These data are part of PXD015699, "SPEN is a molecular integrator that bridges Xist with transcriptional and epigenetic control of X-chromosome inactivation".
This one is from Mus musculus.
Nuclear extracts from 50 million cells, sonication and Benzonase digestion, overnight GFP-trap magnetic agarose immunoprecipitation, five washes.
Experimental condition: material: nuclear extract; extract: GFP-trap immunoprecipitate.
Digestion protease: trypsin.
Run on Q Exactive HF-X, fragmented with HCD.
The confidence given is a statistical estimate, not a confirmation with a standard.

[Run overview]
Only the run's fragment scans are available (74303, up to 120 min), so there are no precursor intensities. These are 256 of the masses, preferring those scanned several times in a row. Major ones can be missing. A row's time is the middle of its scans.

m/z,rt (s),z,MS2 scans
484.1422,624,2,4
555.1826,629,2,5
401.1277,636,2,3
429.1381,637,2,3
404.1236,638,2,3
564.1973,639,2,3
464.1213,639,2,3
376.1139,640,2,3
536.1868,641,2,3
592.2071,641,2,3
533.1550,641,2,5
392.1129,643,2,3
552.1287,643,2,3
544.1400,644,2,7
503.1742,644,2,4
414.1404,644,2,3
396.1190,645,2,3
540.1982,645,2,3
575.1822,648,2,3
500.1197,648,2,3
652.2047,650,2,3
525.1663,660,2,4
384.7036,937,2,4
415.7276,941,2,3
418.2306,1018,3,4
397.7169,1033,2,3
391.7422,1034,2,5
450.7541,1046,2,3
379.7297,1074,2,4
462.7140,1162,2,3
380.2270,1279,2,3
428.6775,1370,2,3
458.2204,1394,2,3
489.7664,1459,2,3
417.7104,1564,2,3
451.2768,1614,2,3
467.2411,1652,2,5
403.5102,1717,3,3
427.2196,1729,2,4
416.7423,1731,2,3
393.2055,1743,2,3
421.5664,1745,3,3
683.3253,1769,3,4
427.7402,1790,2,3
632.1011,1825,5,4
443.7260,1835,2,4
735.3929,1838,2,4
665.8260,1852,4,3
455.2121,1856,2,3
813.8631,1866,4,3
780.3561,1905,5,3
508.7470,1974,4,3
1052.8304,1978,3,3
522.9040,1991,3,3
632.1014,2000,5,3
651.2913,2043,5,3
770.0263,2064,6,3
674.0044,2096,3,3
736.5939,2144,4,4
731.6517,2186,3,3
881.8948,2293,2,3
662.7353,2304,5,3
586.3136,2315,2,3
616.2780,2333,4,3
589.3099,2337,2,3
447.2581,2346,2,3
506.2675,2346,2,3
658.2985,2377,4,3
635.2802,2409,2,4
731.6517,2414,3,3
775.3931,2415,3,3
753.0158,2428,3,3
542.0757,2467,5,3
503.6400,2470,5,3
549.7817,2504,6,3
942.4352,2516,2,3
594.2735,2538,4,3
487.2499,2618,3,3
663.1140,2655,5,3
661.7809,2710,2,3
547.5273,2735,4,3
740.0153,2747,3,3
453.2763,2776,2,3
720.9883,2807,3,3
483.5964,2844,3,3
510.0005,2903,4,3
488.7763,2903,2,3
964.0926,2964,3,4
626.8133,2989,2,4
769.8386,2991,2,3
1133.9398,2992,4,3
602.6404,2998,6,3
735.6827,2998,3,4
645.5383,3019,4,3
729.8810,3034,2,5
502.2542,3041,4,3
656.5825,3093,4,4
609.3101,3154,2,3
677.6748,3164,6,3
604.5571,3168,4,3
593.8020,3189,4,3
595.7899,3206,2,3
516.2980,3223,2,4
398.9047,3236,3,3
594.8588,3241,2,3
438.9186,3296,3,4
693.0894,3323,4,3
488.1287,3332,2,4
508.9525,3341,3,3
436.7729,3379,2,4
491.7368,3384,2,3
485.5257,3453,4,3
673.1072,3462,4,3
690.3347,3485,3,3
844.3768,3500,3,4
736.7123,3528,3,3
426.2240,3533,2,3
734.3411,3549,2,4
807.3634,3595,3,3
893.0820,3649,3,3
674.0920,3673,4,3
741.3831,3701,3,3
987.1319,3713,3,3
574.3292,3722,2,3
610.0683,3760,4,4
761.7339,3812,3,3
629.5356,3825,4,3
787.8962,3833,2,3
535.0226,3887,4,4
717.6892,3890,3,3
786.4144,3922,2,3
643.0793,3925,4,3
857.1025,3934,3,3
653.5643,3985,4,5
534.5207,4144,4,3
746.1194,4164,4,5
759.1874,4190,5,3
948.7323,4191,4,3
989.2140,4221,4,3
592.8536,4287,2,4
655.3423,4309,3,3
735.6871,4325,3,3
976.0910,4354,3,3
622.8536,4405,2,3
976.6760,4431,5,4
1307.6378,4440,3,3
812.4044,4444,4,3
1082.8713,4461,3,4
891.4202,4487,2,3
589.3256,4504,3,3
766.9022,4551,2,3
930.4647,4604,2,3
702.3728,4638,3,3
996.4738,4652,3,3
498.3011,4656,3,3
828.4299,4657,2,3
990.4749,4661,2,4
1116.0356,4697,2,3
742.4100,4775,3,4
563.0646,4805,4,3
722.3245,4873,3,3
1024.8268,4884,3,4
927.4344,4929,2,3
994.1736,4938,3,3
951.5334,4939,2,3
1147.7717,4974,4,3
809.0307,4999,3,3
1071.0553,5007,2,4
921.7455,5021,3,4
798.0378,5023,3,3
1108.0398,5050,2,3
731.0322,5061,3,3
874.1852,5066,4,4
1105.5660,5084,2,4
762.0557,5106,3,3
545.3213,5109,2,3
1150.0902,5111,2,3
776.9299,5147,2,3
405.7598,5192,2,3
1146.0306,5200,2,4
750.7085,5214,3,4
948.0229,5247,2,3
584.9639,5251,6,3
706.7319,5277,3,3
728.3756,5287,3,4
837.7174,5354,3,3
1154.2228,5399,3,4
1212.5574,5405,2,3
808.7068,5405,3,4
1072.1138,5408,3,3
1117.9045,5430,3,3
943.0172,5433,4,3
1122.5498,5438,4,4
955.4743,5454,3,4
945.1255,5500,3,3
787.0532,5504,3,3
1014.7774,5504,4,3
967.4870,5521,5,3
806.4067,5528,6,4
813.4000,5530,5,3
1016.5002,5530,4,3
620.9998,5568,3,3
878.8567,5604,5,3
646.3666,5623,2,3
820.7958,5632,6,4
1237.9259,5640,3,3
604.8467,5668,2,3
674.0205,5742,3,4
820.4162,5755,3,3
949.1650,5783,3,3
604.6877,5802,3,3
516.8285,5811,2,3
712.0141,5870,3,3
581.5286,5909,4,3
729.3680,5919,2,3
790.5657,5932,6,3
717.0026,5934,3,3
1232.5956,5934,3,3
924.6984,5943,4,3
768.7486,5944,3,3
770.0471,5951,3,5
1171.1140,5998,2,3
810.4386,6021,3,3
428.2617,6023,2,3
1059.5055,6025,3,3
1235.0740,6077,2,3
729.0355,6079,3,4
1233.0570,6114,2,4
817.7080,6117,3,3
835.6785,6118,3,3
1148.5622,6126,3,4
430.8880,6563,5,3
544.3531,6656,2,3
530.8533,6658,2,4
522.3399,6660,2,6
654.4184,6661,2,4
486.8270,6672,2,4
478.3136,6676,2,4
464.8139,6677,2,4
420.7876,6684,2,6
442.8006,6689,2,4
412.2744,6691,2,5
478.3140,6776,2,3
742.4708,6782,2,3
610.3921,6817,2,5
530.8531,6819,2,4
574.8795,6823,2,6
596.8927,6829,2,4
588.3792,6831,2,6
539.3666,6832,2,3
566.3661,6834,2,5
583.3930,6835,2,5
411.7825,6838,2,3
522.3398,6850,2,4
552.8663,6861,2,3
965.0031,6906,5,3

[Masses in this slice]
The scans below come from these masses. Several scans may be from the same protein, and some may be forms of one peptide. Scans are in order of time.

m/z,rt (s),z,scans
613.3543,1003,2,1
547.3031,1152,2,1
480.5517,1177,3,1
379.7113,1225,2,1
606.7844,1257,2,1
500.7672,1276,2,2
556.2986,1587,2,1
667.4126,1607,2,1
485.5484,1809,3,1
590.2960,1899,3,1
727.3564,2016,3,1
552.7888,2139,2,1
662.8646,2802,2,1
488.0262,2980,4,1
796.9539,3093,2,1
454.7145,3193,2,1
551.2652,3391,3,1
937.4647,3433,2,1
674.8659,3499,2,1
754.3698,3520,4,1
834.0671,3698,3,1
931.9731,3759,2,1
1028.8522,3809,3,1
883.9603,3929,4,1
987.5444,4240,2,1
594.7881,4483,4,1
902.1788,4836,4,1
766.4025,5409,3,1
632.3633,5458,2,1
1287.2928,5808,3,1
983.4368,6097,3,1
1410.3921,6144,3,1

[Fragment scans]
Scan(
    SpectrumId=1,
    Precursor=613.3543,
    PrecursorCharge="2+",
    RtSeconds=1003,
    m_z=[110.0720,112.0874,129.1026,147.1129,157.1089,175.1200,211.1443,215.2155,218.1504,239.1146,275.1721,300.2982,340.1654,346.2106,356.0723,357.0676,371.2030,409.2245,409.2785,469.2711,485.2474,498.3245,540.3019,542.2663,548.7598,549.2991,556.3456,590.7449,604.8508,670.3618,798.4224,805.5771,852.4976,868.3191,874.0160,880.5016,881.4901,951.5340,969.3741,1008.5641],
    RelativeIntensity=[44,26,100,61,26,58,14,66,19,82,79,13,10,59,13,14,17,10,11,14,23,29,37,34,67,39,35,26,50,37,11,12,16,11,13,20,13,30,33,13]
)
Assignments: {"129.10": "y1-H2O", "275.17": "y3", "147.11": "y1", "346.21": "y4", "670.36": "b6", "540.30": "b11 2+", "556.35": "y6", "542.27": "b5", "951.53": "b9", "112.09": "R-NH3 immonium", "880.50": "b8", "218.15": "y2", "852.50": "y9-H2O", "1008.56": "b10"}
Assignment: RAQGEKPLAGAK
Match confidence: fairly confident

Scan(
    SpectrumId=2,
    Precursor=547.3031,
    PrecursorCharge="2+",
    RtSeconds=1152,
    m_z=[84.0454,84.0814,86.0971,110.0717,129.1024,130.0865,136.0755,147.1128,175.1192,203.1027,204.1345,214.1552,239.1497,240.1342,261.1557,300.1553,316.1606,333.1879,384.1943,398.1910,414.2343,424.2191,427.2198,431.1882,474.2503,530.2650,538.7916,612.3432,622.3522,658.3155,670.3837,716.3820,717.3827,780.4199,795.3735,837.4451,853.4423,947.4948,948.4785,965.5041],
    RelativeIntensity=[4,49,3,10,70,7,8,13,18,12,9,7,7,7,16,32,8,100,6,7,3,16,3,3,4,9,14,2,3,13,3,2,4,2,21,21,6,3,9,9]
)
Assignments: {"129.10": "y1-H2O", "84.08": "K-NH3 immonium", "837.45": "y9", "424.22": "y4", "261.16": "y3", "538.79": "precursor-NH3 2+", "147.11": "y1", "965.50": "y10", "948.48": "y10-NH3", "204.13": "y2", "136.08": "Y immonium", "130.09": "y1-NH3", "239.15": "b2-H2O", "240.13": "b2-NH3", "474.25": "b10 2+", "84.05": "Q-NH3 immonium", "670.38": "b7", "947.49": "b10", "622.35": "y6", "780.42": "y8"}
Assignment: KQGGTVVYGGK
Match confidence: confident

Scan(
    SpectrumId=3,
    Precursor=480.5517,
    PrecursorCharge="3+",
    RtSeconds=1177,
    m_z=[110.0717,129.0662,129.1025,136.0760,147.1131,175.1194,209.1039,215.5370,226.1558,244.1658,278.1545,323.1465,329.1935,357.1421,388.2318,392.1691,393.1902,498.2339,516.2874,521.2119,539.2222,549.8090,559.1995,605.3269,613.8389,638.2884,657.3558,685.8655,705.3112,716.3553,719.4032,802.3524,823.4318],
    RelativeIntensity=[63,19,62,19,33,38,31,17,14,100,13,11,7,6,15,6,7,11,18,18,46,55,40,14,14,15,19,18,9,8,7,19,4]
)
Assignments: {"244.17": "y2", "110.07": "H immonium", "129.10": "y1-H2O", "539.22": "b5", "559.20": "int PSGDSD", "147.11": "y1", "209.10": "b2", "802.35": "y8", "521.21": "b5-H2O", "638.29": "b6", "226.16": "y2-H2O", "323.15": "b3", "705.31": "y7", "392.17": "b4-H2O", "357.14": "int PSGD"}
Assignment: HANSEVPSGDSDPK
Match confidence: confident

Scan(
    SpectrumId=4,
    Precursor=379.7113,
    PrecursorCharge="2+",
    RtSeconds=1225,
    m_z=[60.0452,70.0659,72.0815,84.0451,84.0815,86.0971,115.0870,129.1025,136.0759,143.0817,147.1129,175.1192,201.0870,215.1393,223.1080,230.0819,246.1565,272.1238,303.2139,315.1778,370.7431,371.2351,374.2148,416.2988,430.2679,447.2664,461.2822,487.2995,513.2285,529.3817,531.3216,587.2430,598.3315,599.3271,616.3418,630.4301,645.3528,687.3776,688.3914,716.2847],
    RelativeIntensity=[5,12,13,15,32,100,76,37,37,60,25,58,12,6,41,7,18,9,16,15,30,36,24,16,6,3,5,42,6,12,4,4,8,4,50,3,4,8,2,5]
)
Assignments: {"86.10": "L/I immonium", "115.09": "a2", "143.08": "b2", "175.12": "y1", "616.34": "y5", "487.30": "y4", "374.21": "y3", "246.16": "y2", "84.05": "E-H2O immonium", "201.09": "int AE", "272.12": "b3", "687.38": "y6", "598.33": "y5-H2O"}
Assignment: AAELQAR
Match confidence: confident

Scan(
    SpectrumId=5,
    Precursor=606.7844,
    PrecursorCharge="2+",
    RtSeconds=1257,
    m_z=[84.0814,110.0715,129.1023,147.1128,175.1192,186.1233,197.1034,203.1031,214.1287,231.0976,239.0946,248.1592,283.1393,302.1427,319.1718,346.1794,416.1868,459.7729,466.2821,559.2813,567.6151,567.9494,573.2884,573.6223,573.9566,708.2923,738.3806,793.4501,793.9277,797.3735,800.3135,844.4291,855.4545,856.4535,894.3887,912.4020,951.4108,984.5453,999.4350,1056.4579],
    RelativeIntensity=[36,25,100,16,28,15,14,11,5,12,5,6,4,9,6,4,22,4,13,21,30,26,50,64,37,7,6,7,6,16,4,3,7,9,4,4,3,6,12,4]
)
Assignments: {"175.12": "y1", "416.19": "b4", "797.37": "y7", "197.10": "b2-NH3", "999.44": "y9", "302.14": "y3-NH3", "708.29": "b6", "319.17": "y3", "214.13": "b2", "894.39": "b8", "912.40": "y8", "951.41": "b9"}
Assignment: GRSDYESVGSR
Match confidence: confident

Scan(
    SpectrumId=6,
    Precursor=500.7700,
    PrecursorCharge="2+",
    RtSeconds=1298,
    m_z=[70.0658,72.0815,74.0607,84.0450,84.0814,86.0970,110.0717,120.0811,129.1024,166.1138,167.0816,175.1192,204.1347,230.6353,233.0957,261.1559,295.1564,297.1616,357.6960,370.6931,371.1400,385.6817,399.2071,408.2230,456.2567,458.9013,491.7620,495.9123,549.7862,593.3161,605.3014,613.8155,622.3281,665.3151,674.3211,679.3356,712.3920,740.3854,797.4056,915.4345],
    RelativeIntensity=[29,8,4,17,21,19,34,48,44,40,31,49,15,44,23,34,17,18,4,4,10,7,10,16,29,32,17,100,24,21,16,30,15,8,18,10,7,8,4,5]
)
Assignments: {"120.08": "F immonium", "129.10": "y1-H2O", "261.16": "y3", "110.07": "H immonium", "456.26": "b4", "84.08": "K-NH3 immonium", "593.32": "b5", "86.10": "L/I immonium", "297.16": "b5 2+", "491.76": "precursor-H2O 2+", "408.22": "y4", "204.13": "y2", "399.21": "b7 2+", "740.39": "b6", "712.39": "a6", "797.41": "b7", "370.69": "b6 2+"}
Assignment: RLADHFGGK
Match confidence: confident

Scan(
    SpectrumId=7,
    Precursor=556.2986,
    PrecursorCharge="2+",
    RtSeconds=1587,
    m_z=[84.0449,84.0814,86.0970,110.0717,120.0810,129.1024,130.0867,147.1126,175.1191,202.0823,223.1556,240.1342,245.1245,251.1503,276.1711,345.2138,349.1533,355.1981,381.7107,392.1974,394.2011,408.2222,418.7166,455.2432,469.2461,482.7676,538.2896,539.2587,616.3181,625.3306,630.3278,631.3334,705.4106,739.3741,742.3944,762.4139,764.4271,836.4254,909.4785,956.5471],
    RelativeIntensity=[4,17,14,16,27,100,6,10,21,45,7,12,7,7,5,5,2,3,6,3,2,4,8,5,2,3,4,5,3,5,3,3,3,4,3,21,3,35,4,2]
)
Assignments: {"836.43": "y7", "120.08": "F immonium", "175.12": "y1", "84.08": "K-NH3 immonium", "418.72": "y7 2+", "276.17": "b2", "625.33": "y5", "739.37": "y6", "482.77": "y8 2+", "469.25": "b8 2+"}
Assignment: FKPNSVTYR
Match confidence: fairly confident
Apparently also in the isolation window: SNFPEKNFK/2 at m/z 555.78, with y1 147.11, b2 202.08, b3 349.15, y3 408.22, y6 762.41, y7 909.48

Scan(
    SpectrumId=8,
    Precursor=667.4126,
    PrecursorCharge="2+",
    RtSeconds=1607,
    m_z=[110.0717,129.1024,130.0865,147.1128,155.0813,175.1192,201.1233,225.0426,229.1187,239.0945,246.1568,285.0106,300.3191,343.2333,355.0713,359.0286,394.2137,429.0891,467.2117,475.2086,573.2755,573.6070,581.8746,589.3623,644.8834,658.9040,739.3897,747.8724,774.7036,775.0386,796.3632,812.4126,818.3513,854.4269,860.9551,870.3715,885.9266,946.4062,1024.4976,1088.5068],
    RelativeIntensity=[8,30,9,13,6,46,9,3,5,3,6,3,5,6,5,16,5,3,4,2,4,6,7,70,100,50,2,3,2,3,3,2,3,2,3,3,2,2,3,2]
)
Assignments: nothing assigned
Assignment: unassigned

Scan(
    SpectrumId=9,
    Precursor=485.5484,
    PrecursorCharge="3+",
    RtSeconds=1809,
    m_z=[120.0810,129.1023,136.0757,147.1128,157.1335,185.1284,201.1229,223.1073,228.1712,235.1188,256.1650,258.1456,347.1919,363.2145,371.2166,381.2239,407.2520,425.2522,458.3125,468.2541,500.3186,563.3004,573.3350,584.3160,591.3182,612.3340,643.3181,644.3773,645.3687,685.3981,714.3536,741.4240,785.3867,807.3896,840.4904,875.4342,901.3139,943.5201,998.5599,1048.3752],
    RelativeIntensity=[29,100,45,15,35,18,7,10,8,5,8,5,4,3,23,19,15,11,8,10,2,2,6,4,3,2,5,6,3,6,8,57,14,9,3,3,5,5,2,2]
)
Assignments: nothing assigned
Assignment: no confident match

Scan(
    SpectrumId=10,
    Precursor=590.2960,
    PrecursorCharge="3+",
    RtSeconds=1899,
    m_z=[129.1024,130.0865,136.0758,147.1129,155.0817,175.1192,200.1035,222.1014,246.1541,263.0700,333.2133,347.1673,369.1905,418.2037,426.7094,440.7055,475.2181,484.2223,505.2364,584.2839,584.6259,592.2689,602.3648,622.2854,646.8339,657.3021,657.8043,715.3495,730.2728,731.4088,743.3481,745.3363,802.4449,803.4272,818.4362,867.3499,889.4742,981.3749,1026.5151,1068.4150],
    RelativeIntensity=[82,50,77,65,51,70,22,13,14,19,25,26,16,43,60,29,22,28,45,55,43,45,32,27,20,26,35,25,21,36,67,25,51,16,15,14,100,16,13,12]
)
Assignments: {"889.47": "y8", "175.12": "y1", "743.35": "b6", "584.28": "precursor-H2O 3+", "802.44": "y7", "584.63": "precursor-NH3 3+", "731.41": "y6", "602.36": "y5", "440.71": "b7 2+", "484.22": "b8 2+", "715.35": "a6", "475.22": "b8-H2O 2+", "369.19": "b3", "1026.52": "y9"}
Assignment: RPDSTWHSAEVIQSR
Match confidence: confident

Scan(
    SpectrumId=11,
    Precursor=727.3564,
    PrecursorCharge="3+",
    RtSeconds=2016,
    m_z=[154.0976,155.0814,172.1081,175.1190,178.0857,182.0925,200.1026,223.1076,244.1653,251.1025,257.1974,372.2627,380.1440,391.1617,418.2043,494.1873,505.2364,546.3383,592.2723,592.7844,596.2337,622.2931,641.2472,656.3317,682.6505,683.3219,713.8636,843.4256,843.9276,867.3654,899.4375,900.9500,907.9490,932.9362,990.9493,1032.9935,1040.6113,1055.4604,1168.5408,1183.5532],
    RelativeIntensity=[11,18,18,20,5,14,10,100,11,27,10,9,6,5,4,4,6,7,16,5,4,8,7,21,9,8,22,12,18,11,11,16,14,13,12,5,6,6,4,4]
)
Assignments: {"223.11": "a2", "251.10": "b2", "713.86": "y12 2+", "843.93": "y14 2+", "900.95": "y15 2+", "244.17": "y2", "257.20": "int KK", "372.26": "y3", "641.25": "b5", "380.14": "b3", "1032.99": "b17 2+", "391.16": "int ENF", "494.19": "b4"}
Assignment: SYENFIGNTHYRPNDKKP
Match confidence: fairly confident

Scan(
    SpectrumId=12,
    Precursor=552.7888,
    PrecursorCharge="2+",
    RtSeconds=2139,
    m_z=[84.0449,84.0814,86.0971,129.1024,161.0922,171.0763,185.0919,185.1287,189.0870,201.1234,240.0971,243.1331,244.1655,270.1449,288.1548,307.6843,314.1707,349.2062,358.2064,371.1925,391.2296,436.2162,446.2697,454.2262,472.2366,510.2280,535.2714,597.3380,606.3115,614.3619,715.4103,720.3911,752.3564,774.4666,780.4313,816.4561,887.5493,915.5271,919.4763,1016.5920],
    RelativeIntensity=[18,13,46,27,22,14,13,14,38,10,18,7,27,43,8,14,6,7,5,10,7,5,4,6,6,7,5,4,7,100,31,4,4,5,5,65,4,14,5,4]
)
Assignments: {"86.10": "L/I immonium", "244.17": "y2", "129.10": "y1-H2O", "240.10": "b2-NH3", "84.04": "E-H2O immonium", "84.08": "K-NH3 immonium", "391.23": "y3", "720.39": "y6"}
Assignment: QQQSELFPK
Match confidence: fairly confident
Apparently also in the isolation window: LAEALASATEK/2 at m/z 552.30, with b2 185.13, b3 314.17, y5 535.27, y6 606.31, y9 919.48

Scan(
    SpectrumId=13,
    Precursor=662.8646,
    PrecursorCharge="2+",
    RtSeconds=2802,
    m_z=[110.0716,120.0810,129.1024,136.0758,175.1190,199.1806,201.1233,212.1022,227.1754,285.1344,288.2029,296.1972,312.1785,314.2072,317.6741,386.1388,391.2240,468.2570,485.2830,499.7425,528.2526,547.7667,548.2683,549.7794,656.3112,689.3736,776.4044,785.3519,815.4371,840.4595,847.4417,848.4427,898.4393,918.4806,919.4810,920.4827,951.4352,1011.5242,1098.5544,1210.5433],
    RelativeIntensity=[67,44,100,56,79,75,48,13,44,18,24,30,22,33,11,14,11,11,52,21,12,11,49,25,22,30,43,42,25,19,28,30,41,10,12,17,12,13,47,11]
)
Assignments: {"175.12": "y1", "199.18": "a2", "110.07": "H immonium", "201.12": "int LS", "1098.55": "y9", "227.18": "b2", "785.35": "y6", "898.44": "y7", "314.21": "b3", "296.20": "b3-H2O", "549.78": "y9 2+", "656.31": "y5", "312.18": "y2", "1011.52": "y8", "528.25": "y4"}
Assignment: LLSLLEQSEHR
Match confidence: confident

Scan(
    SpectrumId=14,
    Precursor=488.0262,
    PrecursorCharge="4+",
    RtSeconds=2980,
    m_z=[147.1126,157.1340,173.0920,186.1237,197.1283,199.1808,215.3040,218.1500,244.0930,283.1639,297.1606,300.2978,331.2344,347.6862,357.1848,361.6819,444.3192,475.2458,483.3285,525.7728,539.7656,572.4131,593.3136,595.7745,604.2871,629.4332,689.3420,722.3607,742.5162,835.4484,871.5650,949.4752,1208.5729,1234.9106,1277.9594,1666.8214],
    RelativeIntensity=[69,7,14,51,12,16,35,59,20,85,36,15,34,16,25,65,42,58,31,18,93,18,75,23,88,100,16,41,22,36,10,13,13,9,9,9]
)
Assignments: {"629.43": "y6", "539.77": "b9 2+", "604.29": "b10 2+", "593.31": "b5", "147.11": "y1", "361.68": "b6 2+", "218.15": "y2", "475.25": "b8 2+", "186.12": "int GK", "444.32": "y4", "722.36": "b6", "835.45": "b7", "297.16": "b5 2+", "331.23": "y3", "357.18": "b3", "595.77": "b10-NH3 2+", "742.52": "y7", "244.09": "int NE", "572.41": "y5", "689.34": "b12 2+", "173.09": "a2", "949.48": "b8", "871.57": "y8"}
Assignment: AERVHELNEEIGKLLAK
Match confidence: confident

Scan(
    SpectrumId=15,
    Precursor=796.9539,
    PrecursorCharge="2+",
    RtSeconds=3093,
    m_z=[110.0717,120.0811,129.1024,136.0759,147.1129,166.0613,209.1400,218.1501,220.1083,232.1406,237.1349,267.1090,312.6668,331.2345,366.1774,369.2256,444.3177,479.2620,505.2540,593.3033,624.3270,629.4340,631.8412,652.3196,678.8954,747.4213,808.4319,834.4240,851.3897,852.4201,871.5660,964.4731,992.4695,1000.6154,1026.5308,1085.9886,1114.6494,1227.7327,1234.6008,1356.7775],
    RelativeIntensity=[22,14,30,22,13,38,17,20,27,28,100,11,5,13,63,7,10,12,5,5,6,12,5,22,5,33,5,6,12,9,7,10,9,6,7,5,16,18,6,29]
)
Compared with scan 14, this peptide measures about 356.18 Da lighter. Recurring here: that scan's y1, y2, y3, y4, y6 and y8. Moved by the same mass: scan 14's b5 to 237.13 (b2 here), b6 to 366.18 (b3 here), b7 to 479.26 (b4 here), b8 to 593.30 (b5 here).
Assignments: {"237.13": "b2", "366.18": "b3", "747.42": "y13 2+", "129.10": "y1-H2O", "1356.78": "y12", "110.07": "H immonium", "218.15": "y2", "1227.73": "y11", "209.14": "a2", "1114.65": "y10", "331.23": "y3", "147.11": "y1", "629.43": "y6", "851.39": "b7", "479.26": "b4", "267.11": "int HE", "964.47": "b8", "444.32": "y4", "871.57": "y8", "631.84": "b11 2+", "593.30": "b5", "678.90": "y12 2+"}
Assignment: VHELNEEIGKLLAK
Match confidence: confident

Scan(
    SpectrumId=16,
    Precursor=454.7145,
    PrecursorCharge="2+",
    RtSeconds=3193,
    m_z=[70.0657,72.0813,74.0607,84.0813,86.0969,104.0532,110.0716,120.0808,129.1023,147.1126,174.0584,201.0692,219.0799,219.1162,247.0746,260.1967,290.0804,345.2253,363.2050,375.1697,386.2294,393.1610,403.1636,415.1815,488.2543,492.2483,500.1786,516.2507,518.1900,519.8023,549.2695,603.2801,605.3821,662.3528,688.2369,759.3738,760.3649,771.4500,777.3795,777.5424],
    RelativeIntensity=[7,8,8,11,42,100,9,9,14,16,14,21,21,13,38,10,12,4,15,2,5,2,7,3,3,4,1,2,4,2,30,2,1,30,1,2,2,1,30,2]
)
Assignments: {"104.05": "M immonium", "86.10": "L/I immonium", "247.07": "b2", "549.27": "y5", "777.38": "y7", "662.35": "y6", "219.08": "a2", "147.11": "y1", "363.21": "y3", "129.10": "y1-H2O", "290.08": "int GEC", "84.08": "K-NH3 immonium", "260.20": "y2", "403.16": "int LGEC", "492.25": "y4", "415.18": "int DLGE", "759.37": "y7-H2O"}
Assignment: MDLGECLK
Match confidence: confident

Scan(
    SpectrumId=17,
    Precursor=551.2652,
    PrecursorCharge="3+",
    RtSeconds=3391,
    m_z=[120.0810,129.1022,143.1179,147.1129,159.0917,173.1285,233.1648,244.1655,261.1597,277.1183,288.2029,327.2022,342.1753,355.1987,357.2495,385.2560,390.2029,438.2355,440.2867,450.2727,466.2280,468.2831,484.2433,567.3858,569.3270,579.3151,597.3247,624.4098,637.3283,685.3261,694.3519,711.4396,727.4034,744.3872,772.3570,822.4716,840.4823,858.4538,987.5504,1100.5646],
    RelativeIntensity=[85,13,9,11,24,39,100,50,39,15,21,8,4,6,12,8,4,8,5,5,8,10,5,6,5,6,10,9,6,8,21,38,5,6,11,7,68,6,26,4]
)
Assignments: {"120.08": "F immonium", "159.09": "W immonium", "288.20": "y2", "694.35": "y6", "772.36": "b7", "143.12": "a2", "685.33": "b6", "637.33": "y5"}
Assignment: GLERNDSWGSFDLR
Match confidence: fairly confident
Apparently also in the isolation window: IFESGPILPK/2 at m/z 550.82, with y1 147.11, y2 244.17, b2 261.16, y3 357.25, b3 390.20, y5 567.39, y6 624.41, y7 711.44, b7 744.39, y8 840.48, y9 987.55

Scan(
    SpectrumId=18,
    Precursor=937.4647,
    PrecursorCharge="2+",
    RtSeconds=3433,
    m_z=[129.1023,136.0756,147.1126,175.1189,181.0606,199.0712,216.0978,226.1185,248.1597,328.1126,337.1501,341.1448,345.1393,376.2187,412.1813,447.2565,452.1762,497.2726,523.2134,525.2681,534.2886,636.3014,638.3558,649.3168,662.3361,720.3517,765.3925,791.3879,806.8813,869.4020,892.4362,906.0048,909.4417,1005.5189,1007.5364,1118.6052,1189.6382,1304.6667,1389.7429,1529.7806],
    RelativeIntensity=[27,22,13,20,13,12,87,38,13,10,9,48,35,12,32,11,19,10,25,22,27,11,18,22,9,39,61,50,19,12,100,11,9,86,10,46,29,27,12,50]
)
Assignments: {"892.44": "y9", "216.10": "b2", "1005.52": "y10", "765.39": "y15 2+", "1529.78": "y15", "791.39": "y8", "341.14": "int PQD", "1118.61": "y11", "720.35": "y7", "226.12": "int PQ", "345.14": "b3", "412.18": "int PQDA", "1189.64": "y12", "129.10": "y1-H2O", "1304.67": "y13", "534.29": "y5", "525.27": "int PQDAL", "649.32": "y6", "248.16": "y2", "147.11": "y1", "376.22": "y3", "199.07": "b2-NH3", "869.40": "b8", "447.26": "y4", "328.11": "b3-NH3"}
Assignment: SQEPQDALLTAADSAQTK
Match confidence: confident

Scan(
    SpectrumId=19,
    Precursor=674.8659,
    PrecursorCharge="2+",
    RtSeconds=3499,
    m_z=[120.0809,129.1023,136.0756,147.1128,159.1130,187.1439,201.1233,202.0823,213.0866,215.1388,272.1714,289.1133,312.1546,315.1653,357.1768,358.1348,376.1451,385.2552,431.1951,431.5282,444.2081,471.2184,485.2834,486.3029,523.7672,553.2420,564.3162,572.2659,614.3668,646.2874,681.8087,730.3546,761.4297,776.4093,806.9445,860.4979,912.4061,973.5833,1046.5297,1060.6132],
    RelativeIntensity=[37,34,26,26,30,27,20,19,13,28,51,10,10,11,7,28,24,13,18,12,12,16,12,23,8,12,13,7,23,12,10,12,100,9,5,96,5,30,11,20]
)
Assignments: {"761.43": "y6", "860.50": "y7", "272.17": "y2", "120.08": "F immonium", "973.58": "y8", "215.14": "int TL", "358.13": "b4-H2O", "187.14": "int TL-CO", "376.15": "b4", "486.30": "y4", "614.37": "y5", "1060.61": "y9", "201.12": "int SL", "202.08": "int SN", "471.22": "b5-H2O", "385.26": "y3", "315.17": "int NSL", "289.11": "b3"}
Assignment: SSNSLVFQTLPR
Match confidence: confident

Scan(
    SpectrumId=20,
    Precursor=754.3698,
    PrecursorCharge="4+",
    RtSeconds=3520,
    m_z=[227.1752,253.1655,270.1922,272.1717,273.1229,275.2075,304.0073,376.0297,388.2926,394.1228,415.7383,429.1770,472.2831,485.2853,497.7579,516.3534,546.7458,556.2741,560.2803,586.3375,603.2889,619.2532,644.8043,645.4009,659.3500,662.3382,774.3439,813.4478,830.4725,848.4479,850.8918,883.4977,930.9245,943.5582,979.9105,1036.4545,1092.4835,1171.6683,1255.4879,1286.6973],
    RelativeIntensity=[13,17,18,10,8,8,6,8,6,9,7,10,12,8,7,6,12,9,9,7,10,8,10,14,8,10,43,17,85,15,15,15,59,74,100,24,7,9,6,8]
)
Assignments: {"979.91": "b17 2+", "830.47": "y7", "943.56": "y8", "930.92": "b17-H3PO4 2+", "774.34": "b14-H2O 2+", "1036.45": "b18 2+", "270.19": "b2", "813.45": "y7-NH3", "253.17": "b2-NH3", "227.18": "int IL", "546.75": "b9 2+", "472.28": "y8 2+", "603.29": "b10 2+", "644.80": "b11-H2O 2+", "662.34": "b12-H3PO4 2+", "1171.67": "y10", "394.12": "int YDD", "1286.70": "y11", "275.21": "y2", "497.76": "b9-H3PO4 2+", "586.34": "y10 2+", "1092.48": "b9", "415.74": "y7 2+", "388.29": "y3", "516.35": "y4"}
Assignment: LRPSRS(ph)AEDLTDGSYDDILNAEQLKK
Match confidence: tentative
Close rivals: LRPS(ph)RSAEDLTDGSYDDILNAEQLKK (tentative)
These differ only in where the modification sits.

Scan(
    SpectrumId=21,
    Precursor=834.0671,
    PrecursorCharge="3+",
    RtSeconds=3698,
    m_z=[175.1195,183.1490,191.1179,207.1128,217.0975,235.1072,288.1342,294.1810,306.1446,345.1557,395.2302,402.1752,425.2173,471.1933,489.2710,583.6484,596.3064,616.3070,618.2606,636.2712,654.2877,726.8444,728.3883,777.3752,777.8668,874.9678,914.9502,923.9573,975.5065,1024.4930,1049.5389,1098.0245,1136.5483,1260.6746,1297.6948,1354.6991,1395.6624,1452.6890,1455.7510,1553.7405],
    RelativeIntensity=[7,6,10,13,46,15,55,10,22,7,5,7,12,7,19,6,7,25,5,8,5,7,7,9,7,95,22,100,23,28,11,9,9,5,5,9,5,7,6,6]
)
Assignments: {"923.96": "y19 2+", "874.97": "y19-H3PO4 2+", "288.13": "b3-H2O", "217.10": "b2-H2O", "1024.49": "y22 2+", "975.51": "y22-H3PO4 2+", "914.95": "y19-H2O 2+", "306.14": "b3", "489.27": "y5", "235.11": "b2", "207.11": "a2", "294.18": "int PPV", "1098.02": "y23 2+", "777.38": "y16 2+", "1354.70": "y15-H3PO4", "1136.55": "y11-H2O", "636.27": "b7-H2O", "1452.69": "y15", "726.84": "y15 2+", "728.39": "y16-H3PO4 2+", "1455.75": "y16-H3PO4", "1553.74": "y16", "1395.66": "y14", "395.23": "int PPVT", "1297.69": "y14-H3PO4", "654.29": "b7"}
Assignment: FSAFGGSPPVTGPGSASALRS(ph)PTSGK
Match confidence: leaning
Close rivals: FSAFGGSPPVTGPGSAS(ph)ALRSPTSGK (doubtful); FSAFGGSPPVTGPGS(ph)ASALRSPTSGK (doubtful)
These differ only in where the modification sits.

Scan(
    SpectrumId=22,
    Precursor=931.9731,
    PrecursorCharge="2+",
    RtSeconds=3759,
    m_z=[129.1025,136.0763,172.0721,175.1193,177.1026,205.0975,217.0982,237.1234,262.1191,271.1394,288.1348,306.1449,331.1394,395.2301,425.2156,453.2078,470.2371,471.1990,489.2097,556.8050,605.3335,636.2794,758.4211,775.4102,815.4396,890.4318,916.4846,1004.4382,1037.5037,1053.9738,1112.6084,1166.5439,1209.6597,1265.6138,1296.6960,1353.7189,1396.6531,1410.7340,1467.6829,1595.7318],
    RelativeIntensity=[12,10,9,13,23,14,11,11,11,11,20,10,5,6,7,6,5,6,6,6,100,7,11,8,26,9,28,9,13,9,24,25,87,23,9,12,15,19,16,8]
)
Assignments: {"605.33": "y13 2+", "1209.66": "y13", "916.48": "y10", "815.44": "y9", "1112.61": "y12", "177.10": "int FG-CO", "288.13": "b3-H2O", "1410.73": "y16", "205.10": "int FG", "175.12": "y1", "1353.72": "y15", "217.10": "b2-H2O", "758.42": "y8", "262.12": "int FGG", "306.14": "b3", "1296.70": "y14", "636.28": "b7-H2O", "556.81": "y12 2+", "395.23": "int PPVT"}
Assignment: FSAFGGSPPVTGPGSASALR
Match confidence: confident

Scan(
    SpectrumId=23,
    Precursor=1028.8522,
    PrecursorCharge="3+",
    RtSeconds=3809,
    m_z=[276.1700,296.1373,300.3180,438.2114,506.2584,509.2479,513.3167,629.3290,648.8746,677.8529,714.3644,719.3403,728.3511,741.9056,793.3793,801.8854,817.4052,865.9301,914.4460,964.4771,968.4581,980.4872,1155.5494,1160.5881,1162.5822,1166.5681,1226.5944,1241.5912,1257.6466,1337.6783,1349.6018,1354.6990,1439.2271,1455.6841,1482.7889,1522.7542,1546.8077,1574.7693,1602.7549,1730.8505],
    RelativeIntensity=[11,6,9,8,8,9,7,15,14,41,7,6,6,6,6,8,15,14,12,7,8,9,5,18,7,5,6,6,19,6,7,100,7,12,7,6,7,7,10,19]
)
Assignments: {"1354.70": "y13", "677.85": "y13 2+", "1257.65": "y12", "1730.85": "b16", "1160.59": "y11", "817.41": "y8", "629.33": "y12 2+", "865.93": "b16 2+", "1455.68": "b14", "914.45": "b17 2+", "276.17": "int FK", "1602.75": "b15", "509.25": "b6", "801.89": "b15 2+", "968.46": "b10", "506.26": "y5", "438.21": "b5", "964.48": "y9", "1482.79": "y14", "1574.77": "a15", "719.34": "b14-H2O 2+", "1337.68": "y13-NH3", "793.38": "b15-NH3 2+", "296.14": "b3", "728.35": "b14 2+", "741.91": "y14 2+"}
Assignment: HASAAASKEDSWTLFKPPPVFPVDNSSAK
Match confidence: fairly confident

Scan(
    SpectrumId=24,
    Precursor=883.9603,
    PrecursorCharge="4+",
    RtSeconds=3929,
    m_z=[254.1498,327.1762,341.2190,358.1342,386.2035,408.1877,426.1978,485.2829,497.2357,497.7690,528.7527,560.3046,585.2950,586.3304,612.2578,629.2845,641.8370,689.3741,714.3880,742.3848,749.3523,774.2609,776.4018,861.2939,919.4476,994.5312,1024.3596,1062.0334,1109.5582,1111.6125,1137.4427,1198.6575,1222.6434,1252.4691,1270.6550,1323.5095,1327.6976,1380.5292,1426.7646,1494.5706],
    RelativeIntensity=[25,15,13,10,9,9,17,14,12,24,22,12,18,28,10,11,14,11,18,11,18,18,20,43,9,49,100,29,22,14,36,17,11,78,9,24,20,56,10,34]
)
Assignments: {"994.53": "y9", "1062.03": "y21 2+", "497.77": "y9 2+", "528.75": "b9 2+", "1109.56": "y10", "1327.70": "y26-NH3 2+", "585.30": "b10 2+", "327.18": "b3-H3PO4", "641.84": "b11 2+", "341.22": "int QVL", "560.30": "y5", "1222.64": "y11", "919.45": "b8"}
Assignment: RTS(ph)PQVLGHILKPGTTESGALSLDPSHIGDLQK
Match confidence: leaning
Close rivals: RT(ph)SPQVLGHILKPGTTESGALSLDPSHIGDLQK (doubtful)
These differ only in where the modification sits.

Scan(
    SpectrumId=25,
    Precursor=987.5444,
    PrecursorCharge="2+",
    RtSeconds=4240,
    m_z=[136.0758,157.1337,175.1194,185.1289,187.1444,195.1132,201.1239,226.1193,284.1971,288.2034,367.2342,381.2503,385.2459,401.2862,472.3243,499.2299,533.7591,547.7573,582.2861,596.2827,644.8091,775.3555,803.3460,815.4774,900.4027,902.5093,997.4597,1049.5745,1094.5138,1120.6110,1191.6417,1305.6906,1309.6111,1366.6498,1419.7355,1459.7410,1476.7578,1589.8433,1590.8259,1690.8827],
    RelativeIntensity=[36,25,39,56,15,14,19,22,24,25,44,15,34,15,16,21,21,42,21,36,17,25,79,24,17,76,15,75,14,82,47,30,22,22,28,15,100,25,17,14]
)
Assignments: {"1476.76": "y14", "1120.61": "y10", "902.51": "y8", "1049.57": "y9", "185.13": "b2", "1191.64": "y11", "367.23": "b4-H2O", "175.12": "y1", "385.25": "b4", "1305.69": "y12", "1419.74": "y13", "288.20": "y2", "157.13": "a2", "1589.84": "y15", "284.20": "b3", "815.48": "y7", "201.12": "int VT", "472.32": "y4", "401.29": "y3", "1459.74": "y14-NH3", "1690.88": "y16"}
Assignment: ALVTLGNNAAFSTNQAIIR
Match confidence: confident

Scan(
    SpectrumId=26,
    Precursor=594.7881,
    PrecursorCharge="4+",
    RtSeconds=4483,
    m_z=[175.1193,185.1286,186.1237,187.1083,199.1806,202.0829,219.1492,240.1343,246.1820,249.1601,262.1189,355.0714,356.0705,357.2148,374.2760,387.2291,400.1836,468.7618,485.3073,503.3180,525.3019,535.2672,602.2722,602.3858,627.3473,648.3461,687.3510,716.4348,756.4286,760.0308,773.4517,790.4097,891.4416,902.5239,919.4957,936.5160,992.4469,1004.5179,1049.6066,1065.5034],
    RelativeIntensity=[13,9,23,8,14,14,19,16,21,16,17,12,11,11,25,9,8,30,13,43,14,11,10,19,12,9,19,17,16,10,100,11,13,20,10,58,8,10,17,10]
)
Assignments: nothing assigned
Assignment: unknown

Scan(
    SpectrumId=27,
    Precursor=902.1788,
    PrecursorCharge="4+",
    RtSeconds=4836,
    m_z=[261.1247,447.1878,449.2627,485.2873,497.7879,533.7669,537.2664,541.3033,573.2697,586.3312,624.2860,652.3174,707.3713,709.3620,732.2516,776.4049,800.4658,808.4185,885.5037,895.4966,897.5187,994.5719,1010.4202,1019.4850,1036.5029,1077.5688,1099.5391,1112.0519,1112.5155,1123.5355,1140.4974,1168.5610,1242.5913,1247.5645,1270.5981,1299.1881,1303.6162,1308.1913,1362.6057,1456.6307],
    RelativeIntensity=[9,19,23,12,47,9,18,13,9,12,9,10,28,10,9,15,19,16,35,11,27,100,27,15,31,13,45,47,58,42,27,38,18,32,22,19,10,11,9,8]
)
Assignments: {"1123.54": "y11", "1168.56": "b20 2+", "1036.50": "y10", "707.37": "y6", "1270.60": "y12", "537.27": "y4", "808.42": "y7", "1019.49": "y10-NH3", "732.25": "b6"}
Assignment: ADEDDWSKPLPPSERLEQELFSGGNTGINFEK
Match confidence: tentative

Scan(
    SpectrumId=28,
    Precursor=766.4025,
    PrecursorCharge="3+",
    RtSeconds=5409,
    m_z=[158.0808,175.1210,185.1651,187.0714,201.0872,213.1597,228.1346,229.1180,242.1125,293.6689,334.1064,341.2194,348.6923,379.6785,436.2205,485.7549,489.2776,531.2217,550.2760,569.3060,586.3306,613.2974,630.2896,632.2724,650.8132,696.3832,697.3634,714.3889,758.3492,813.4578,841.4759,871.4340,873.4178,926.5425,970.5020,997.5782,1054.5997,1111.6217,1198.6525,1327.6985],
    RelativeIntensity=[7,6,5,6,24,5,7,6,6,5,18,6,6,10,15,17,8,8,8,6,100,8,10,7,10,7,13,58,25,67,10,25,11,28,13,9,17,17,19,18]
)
Assignments: {"871.43": "b8", "758.35": "b7", "1054.60": "y8-H2O", "841.48": "y14 2+", "175.12": "y1"}
Assignment: MQQVEAALQPETLRRWGQR
Match confidence: tentative

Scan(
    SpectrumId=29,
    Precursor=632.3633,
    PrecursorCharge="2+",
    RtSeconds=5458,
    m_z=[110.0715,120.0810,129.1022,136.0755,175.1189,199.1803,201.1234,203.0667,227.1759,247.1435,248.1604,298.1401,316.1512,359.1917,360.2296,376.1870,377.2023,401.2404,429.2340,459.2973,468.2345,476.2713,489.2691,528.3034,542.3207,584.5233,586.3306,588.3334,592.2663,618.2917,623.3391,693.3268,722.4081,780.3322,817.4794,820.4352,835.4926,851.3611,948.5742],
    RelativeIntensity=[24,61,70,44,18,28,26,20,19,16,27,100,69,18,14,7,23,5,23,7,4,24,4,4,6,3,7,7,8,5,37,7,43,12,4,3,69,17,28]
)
Assignments: {"298.14": "b3-H2O", "129.10": "y1-H2O", "835.49": "y7", "316.15": "b3", "120.08": "F immonium", "722.41": "y6", "623.34": "y5", "199.18": "int LI-CO", "948.57": "y8", "248.16": "y2", "201.12": "int SL", "476.27": "y4", "377.20": "y3", "429.23": "b4", "203.07": "b2", "227.18": "int LI", "359.19": "y3-H2O", "247.14": "int VF", "360.23": "int LVF", "459.30": "int LVFV", "376.19": "int FVE", "542.32": "b5", "401.24": "a4", "817.48": "y7-H2O"}
Assignment: DSLILVFVETK
Match confidence: confident

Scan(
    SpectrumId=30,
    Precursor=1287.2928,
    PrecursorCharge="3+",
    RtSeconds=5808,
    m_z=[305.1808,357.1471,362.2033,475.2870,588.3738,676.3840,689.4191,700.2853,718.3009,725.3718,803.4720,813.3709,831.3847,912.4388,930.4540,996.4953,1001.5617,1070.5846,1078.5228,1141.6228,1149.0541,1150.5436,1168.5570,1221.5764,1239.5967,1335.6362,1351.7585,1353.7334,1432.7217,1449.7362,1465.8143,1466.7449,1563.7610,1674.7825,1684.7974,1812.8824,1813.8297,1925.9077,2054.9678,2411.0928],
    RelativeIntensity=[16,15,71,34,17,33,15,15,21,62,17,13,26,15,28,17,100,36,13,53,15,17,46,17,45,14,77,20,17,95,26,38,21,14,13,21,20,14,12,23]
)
Assignments: {"1001.56": "y10", "1449.74": "y14", "1351.76": "y14-H3PO4", "362.20": "y4", "725.37": "y14 2+", "1141.62": "y12-H3PO4", "1168.56": "y11", "1239.60": "y12", "1070.58": "y11-H3PO4", "475.29": "y5", "676.38": "y14-H3PO4 2+", "930.45": "b10", "831.38": "b9", "718.30": "b8", "588.37": "y6", "1150.54": "y11-H2O", "1221.58": "y12-H2O", "305.18": "y3", "1149.05": "b21 2+", "689.42": "y7", "700.29": "b8-H2O", "912.44": "b10-H2O", "1335.64": "y24 2+", "813.37": "b9-H2O"}
Assignment: ADTSSQGALVFLSKDYEIENQNPLAS(ph)PTNTLLGSAK
Match confidence: fairly confident

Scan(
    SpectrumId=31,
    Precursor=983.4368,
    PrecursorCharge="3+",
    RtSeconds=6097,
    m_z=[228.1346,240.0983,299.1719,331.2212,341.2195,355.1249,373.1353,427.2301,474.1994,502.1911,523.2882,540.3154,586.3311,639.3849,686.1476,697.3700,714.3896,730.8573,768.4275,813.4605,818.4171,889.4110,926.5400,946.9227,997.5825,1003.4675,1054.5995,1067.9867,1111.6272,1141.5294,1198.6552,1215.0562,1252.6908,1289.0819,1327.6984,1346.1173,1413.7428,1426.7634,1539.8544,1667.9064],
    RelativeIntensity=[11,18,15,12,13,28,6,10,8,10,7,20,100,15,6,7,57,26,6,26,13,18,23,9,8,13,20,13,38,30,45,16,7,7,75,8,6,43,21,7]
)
Assignments: {"1141.53": "y19 2+", "355.12": "b3-H2O", "730.86": "y12 2+", "240.10": "b2-H2O", "889.41": "y15 2+", "1215.06": "y20 2+", "1003.47": "y17 2+", "1067.99": "y18 2+", "331.22": "y2", "502.19": "b4-H2O", "946.92": "y16 2+", "373.14": "b3"}
Assignment: EQDFFFELDAMDHLQSFIADCDRR
Match confidence: fairly confident

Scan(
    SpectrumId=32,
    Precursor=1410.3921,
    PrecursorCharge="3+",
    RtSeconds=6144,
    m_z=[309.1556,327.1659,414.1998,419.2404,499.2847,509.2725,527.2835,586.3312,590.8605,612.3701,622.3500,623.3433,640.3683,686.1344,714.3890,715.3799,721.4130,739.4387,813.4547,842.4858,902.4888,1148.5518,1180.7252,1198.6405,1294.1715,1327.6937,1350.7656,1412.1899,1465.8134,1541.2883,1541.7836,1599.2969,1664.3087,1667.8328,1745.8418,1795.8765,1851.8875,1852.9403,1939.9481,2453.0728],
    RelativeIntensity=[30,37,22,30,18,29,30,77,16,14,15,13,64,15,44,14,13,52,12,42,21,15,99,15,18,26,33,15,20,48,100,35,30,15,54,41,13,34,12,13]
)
Assignments: {"1541.78": "y30 2+ iso1", "1180.73": "y11", "640.37": "b6", "1745.84": "y33 2+", "739.44": "b7", "1541.29": "y30 2+", "842.49": "y8", "327.17": "b3", "527.28": "b5", "309.16": "b3-H2O", "1664.31": "y32 2+", "419.24": "y3", "509.27": "b5-H2O", "414.20": "b4", "902.49": "b8", "499.28": "a5", "590.86": "y11 2+", "622.35": "b6-H2O", "1148.55": "b10", "612.37": "a6", "721.41": "b7-H2O", "623.34": "b6-NH3"}
Assignment: PTQSLLVYMDGPEVLSSSLGSQMEVDDAVPIKGPVAVPFR
Match confidence: fairly confident

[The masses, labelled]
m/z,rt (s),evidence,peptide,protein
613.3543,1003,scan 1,RAQGEKPLAGAK,Ahcyl1 (or a close relative)
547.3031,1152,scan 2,KQGGTVVYGGK,Aldh7a1
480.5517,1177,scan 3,HANSEVPSGDSDPK,Zfp217
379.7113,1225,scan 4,AAELQAR,Prpf3
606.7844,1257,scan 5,GRSDYESVGSR,D1Pas1
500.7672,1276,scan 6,RLADHFGGK,Luc7l2 (or a close relative)
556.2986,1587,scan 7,FKPNSVTYR,Dhx30
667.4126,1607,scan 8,unknown,-
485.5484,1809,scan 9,unknown,-
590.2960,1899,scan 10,RPDSTWHSAEVIQSR,Kat8
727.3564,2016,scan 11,SYENFIGNTHYRPNDKKP,Zfp217
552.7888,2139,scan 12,QQQSELFPK,Zfp217
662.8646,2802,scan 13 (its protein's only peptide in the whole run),LLSLLEQSEHR,Uimc1 (rests on one peptide)
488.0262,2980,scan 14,AERVHELNEEIGKLLAK,Luc7l2
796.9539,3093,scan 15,VHELNEEIGKLLAK,Luc7l2 (or a close relative)
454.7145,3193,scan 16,MDLGECLK,Luc7l2
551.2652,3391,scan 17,GLERNDSWGSFDLR,Nufip2
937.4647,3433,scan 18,SQEPQDALLTAADSAQTK,Zfp217
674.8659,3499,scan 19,SSNSLVFQTLPR,Pop1
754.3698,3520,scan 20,LRPSRS(ph)AEDLTDGSYDDILNAEQLKK (site uncertain),Armc10
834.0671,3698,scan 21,FSAFGGSPPVTGPGSASALRS(ph)PTSGK (site uncertain),Polr1g
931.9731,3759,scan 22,FSAFGGSPPVTGPGSASALR,Polr1g
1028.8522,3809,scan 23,HASAAASKEDSWTLFKPPPVFPVDNSSAK,Nufip2
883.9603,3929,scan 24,RTS(ph)PQVLGHILKPGTTESGALSLDPSHIGDLQK (site uncertain),Nufip2
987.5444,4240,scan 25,ALVTLGNNAAFSTNQAIIR,Armc10
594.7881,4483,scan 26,unknown,-
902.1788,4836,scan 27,ADEDDWSKPLPPSERLEQELFSGGNTGINFEK (uncertain),"D1Pas1, if the peptide is right"
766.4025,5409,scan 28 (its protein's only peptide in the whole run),MQQVEAALQPETLRRWGQR (uncertain),"Serpina11, if the peptide is right (rests on one peptide)"
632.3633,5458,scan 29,DSLILVFVETK,D1Pas1
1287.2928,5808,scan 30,ADTSSQGALVFLSKDYEIENQNPLAS(ph)PTNTLLGSAK,Nufip2
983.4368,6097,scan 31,EQDFFFELDAMDHLQSFIADCDRR,Luc7l2
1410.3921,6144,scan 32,PTQSLLVYMDGPEVLSSSLGSQMEVDDAVPIKGPVAVPFR,Zfp217

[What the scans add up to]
- Scans 3, 11, 12, 18 and 32: 5 peptides of Zinc finger protein 217 (Zfp217, Q3U0X6). These scans cover residues 2-41, 361-374, 547-564, 829-837 and 1024-1041 of its 1041 residues.
- Scans 5 and 29: 2 peptides of Putative ATP-dependent RNA helicase Pl10 (D1Pas1, P16381). These scans cover residues 99-109 and 440-450 of its 660 residues. Scan 27 may belong here too.
- Scans 6, 14, 15, 16 and 31: 5 peptides of Putative RNA-binding protein Luc7-like 2 (Luc7l2, Q7TNC4). These scans cover residues 54-61, 77-100, 123-139 and 205-213 of its 392 residues. 2 of the peptides could also come from a close relative.
- Scans 17, 23, 24 and 30: 4 peptides of FMR1-interacting protein NUFIP2 (Nufip2, Q5F2E7). These scans cover residues 323-351, 568-636 and 643-656 of its 692 residues.
- Scans 20 and 25: 2 peptides of Armadillo repeat-containing protein 10 (Armc10, Q9D0L7). These scans cover residues 38-63 and 80-98 of its 306 residues.
- Scans 21 and 22: 2 peptides of DNA-directed RNA polymerase I subunit RPA34 (Polr1g, Q76KJ5). These scans cover residues 150-175 of its 399 residues.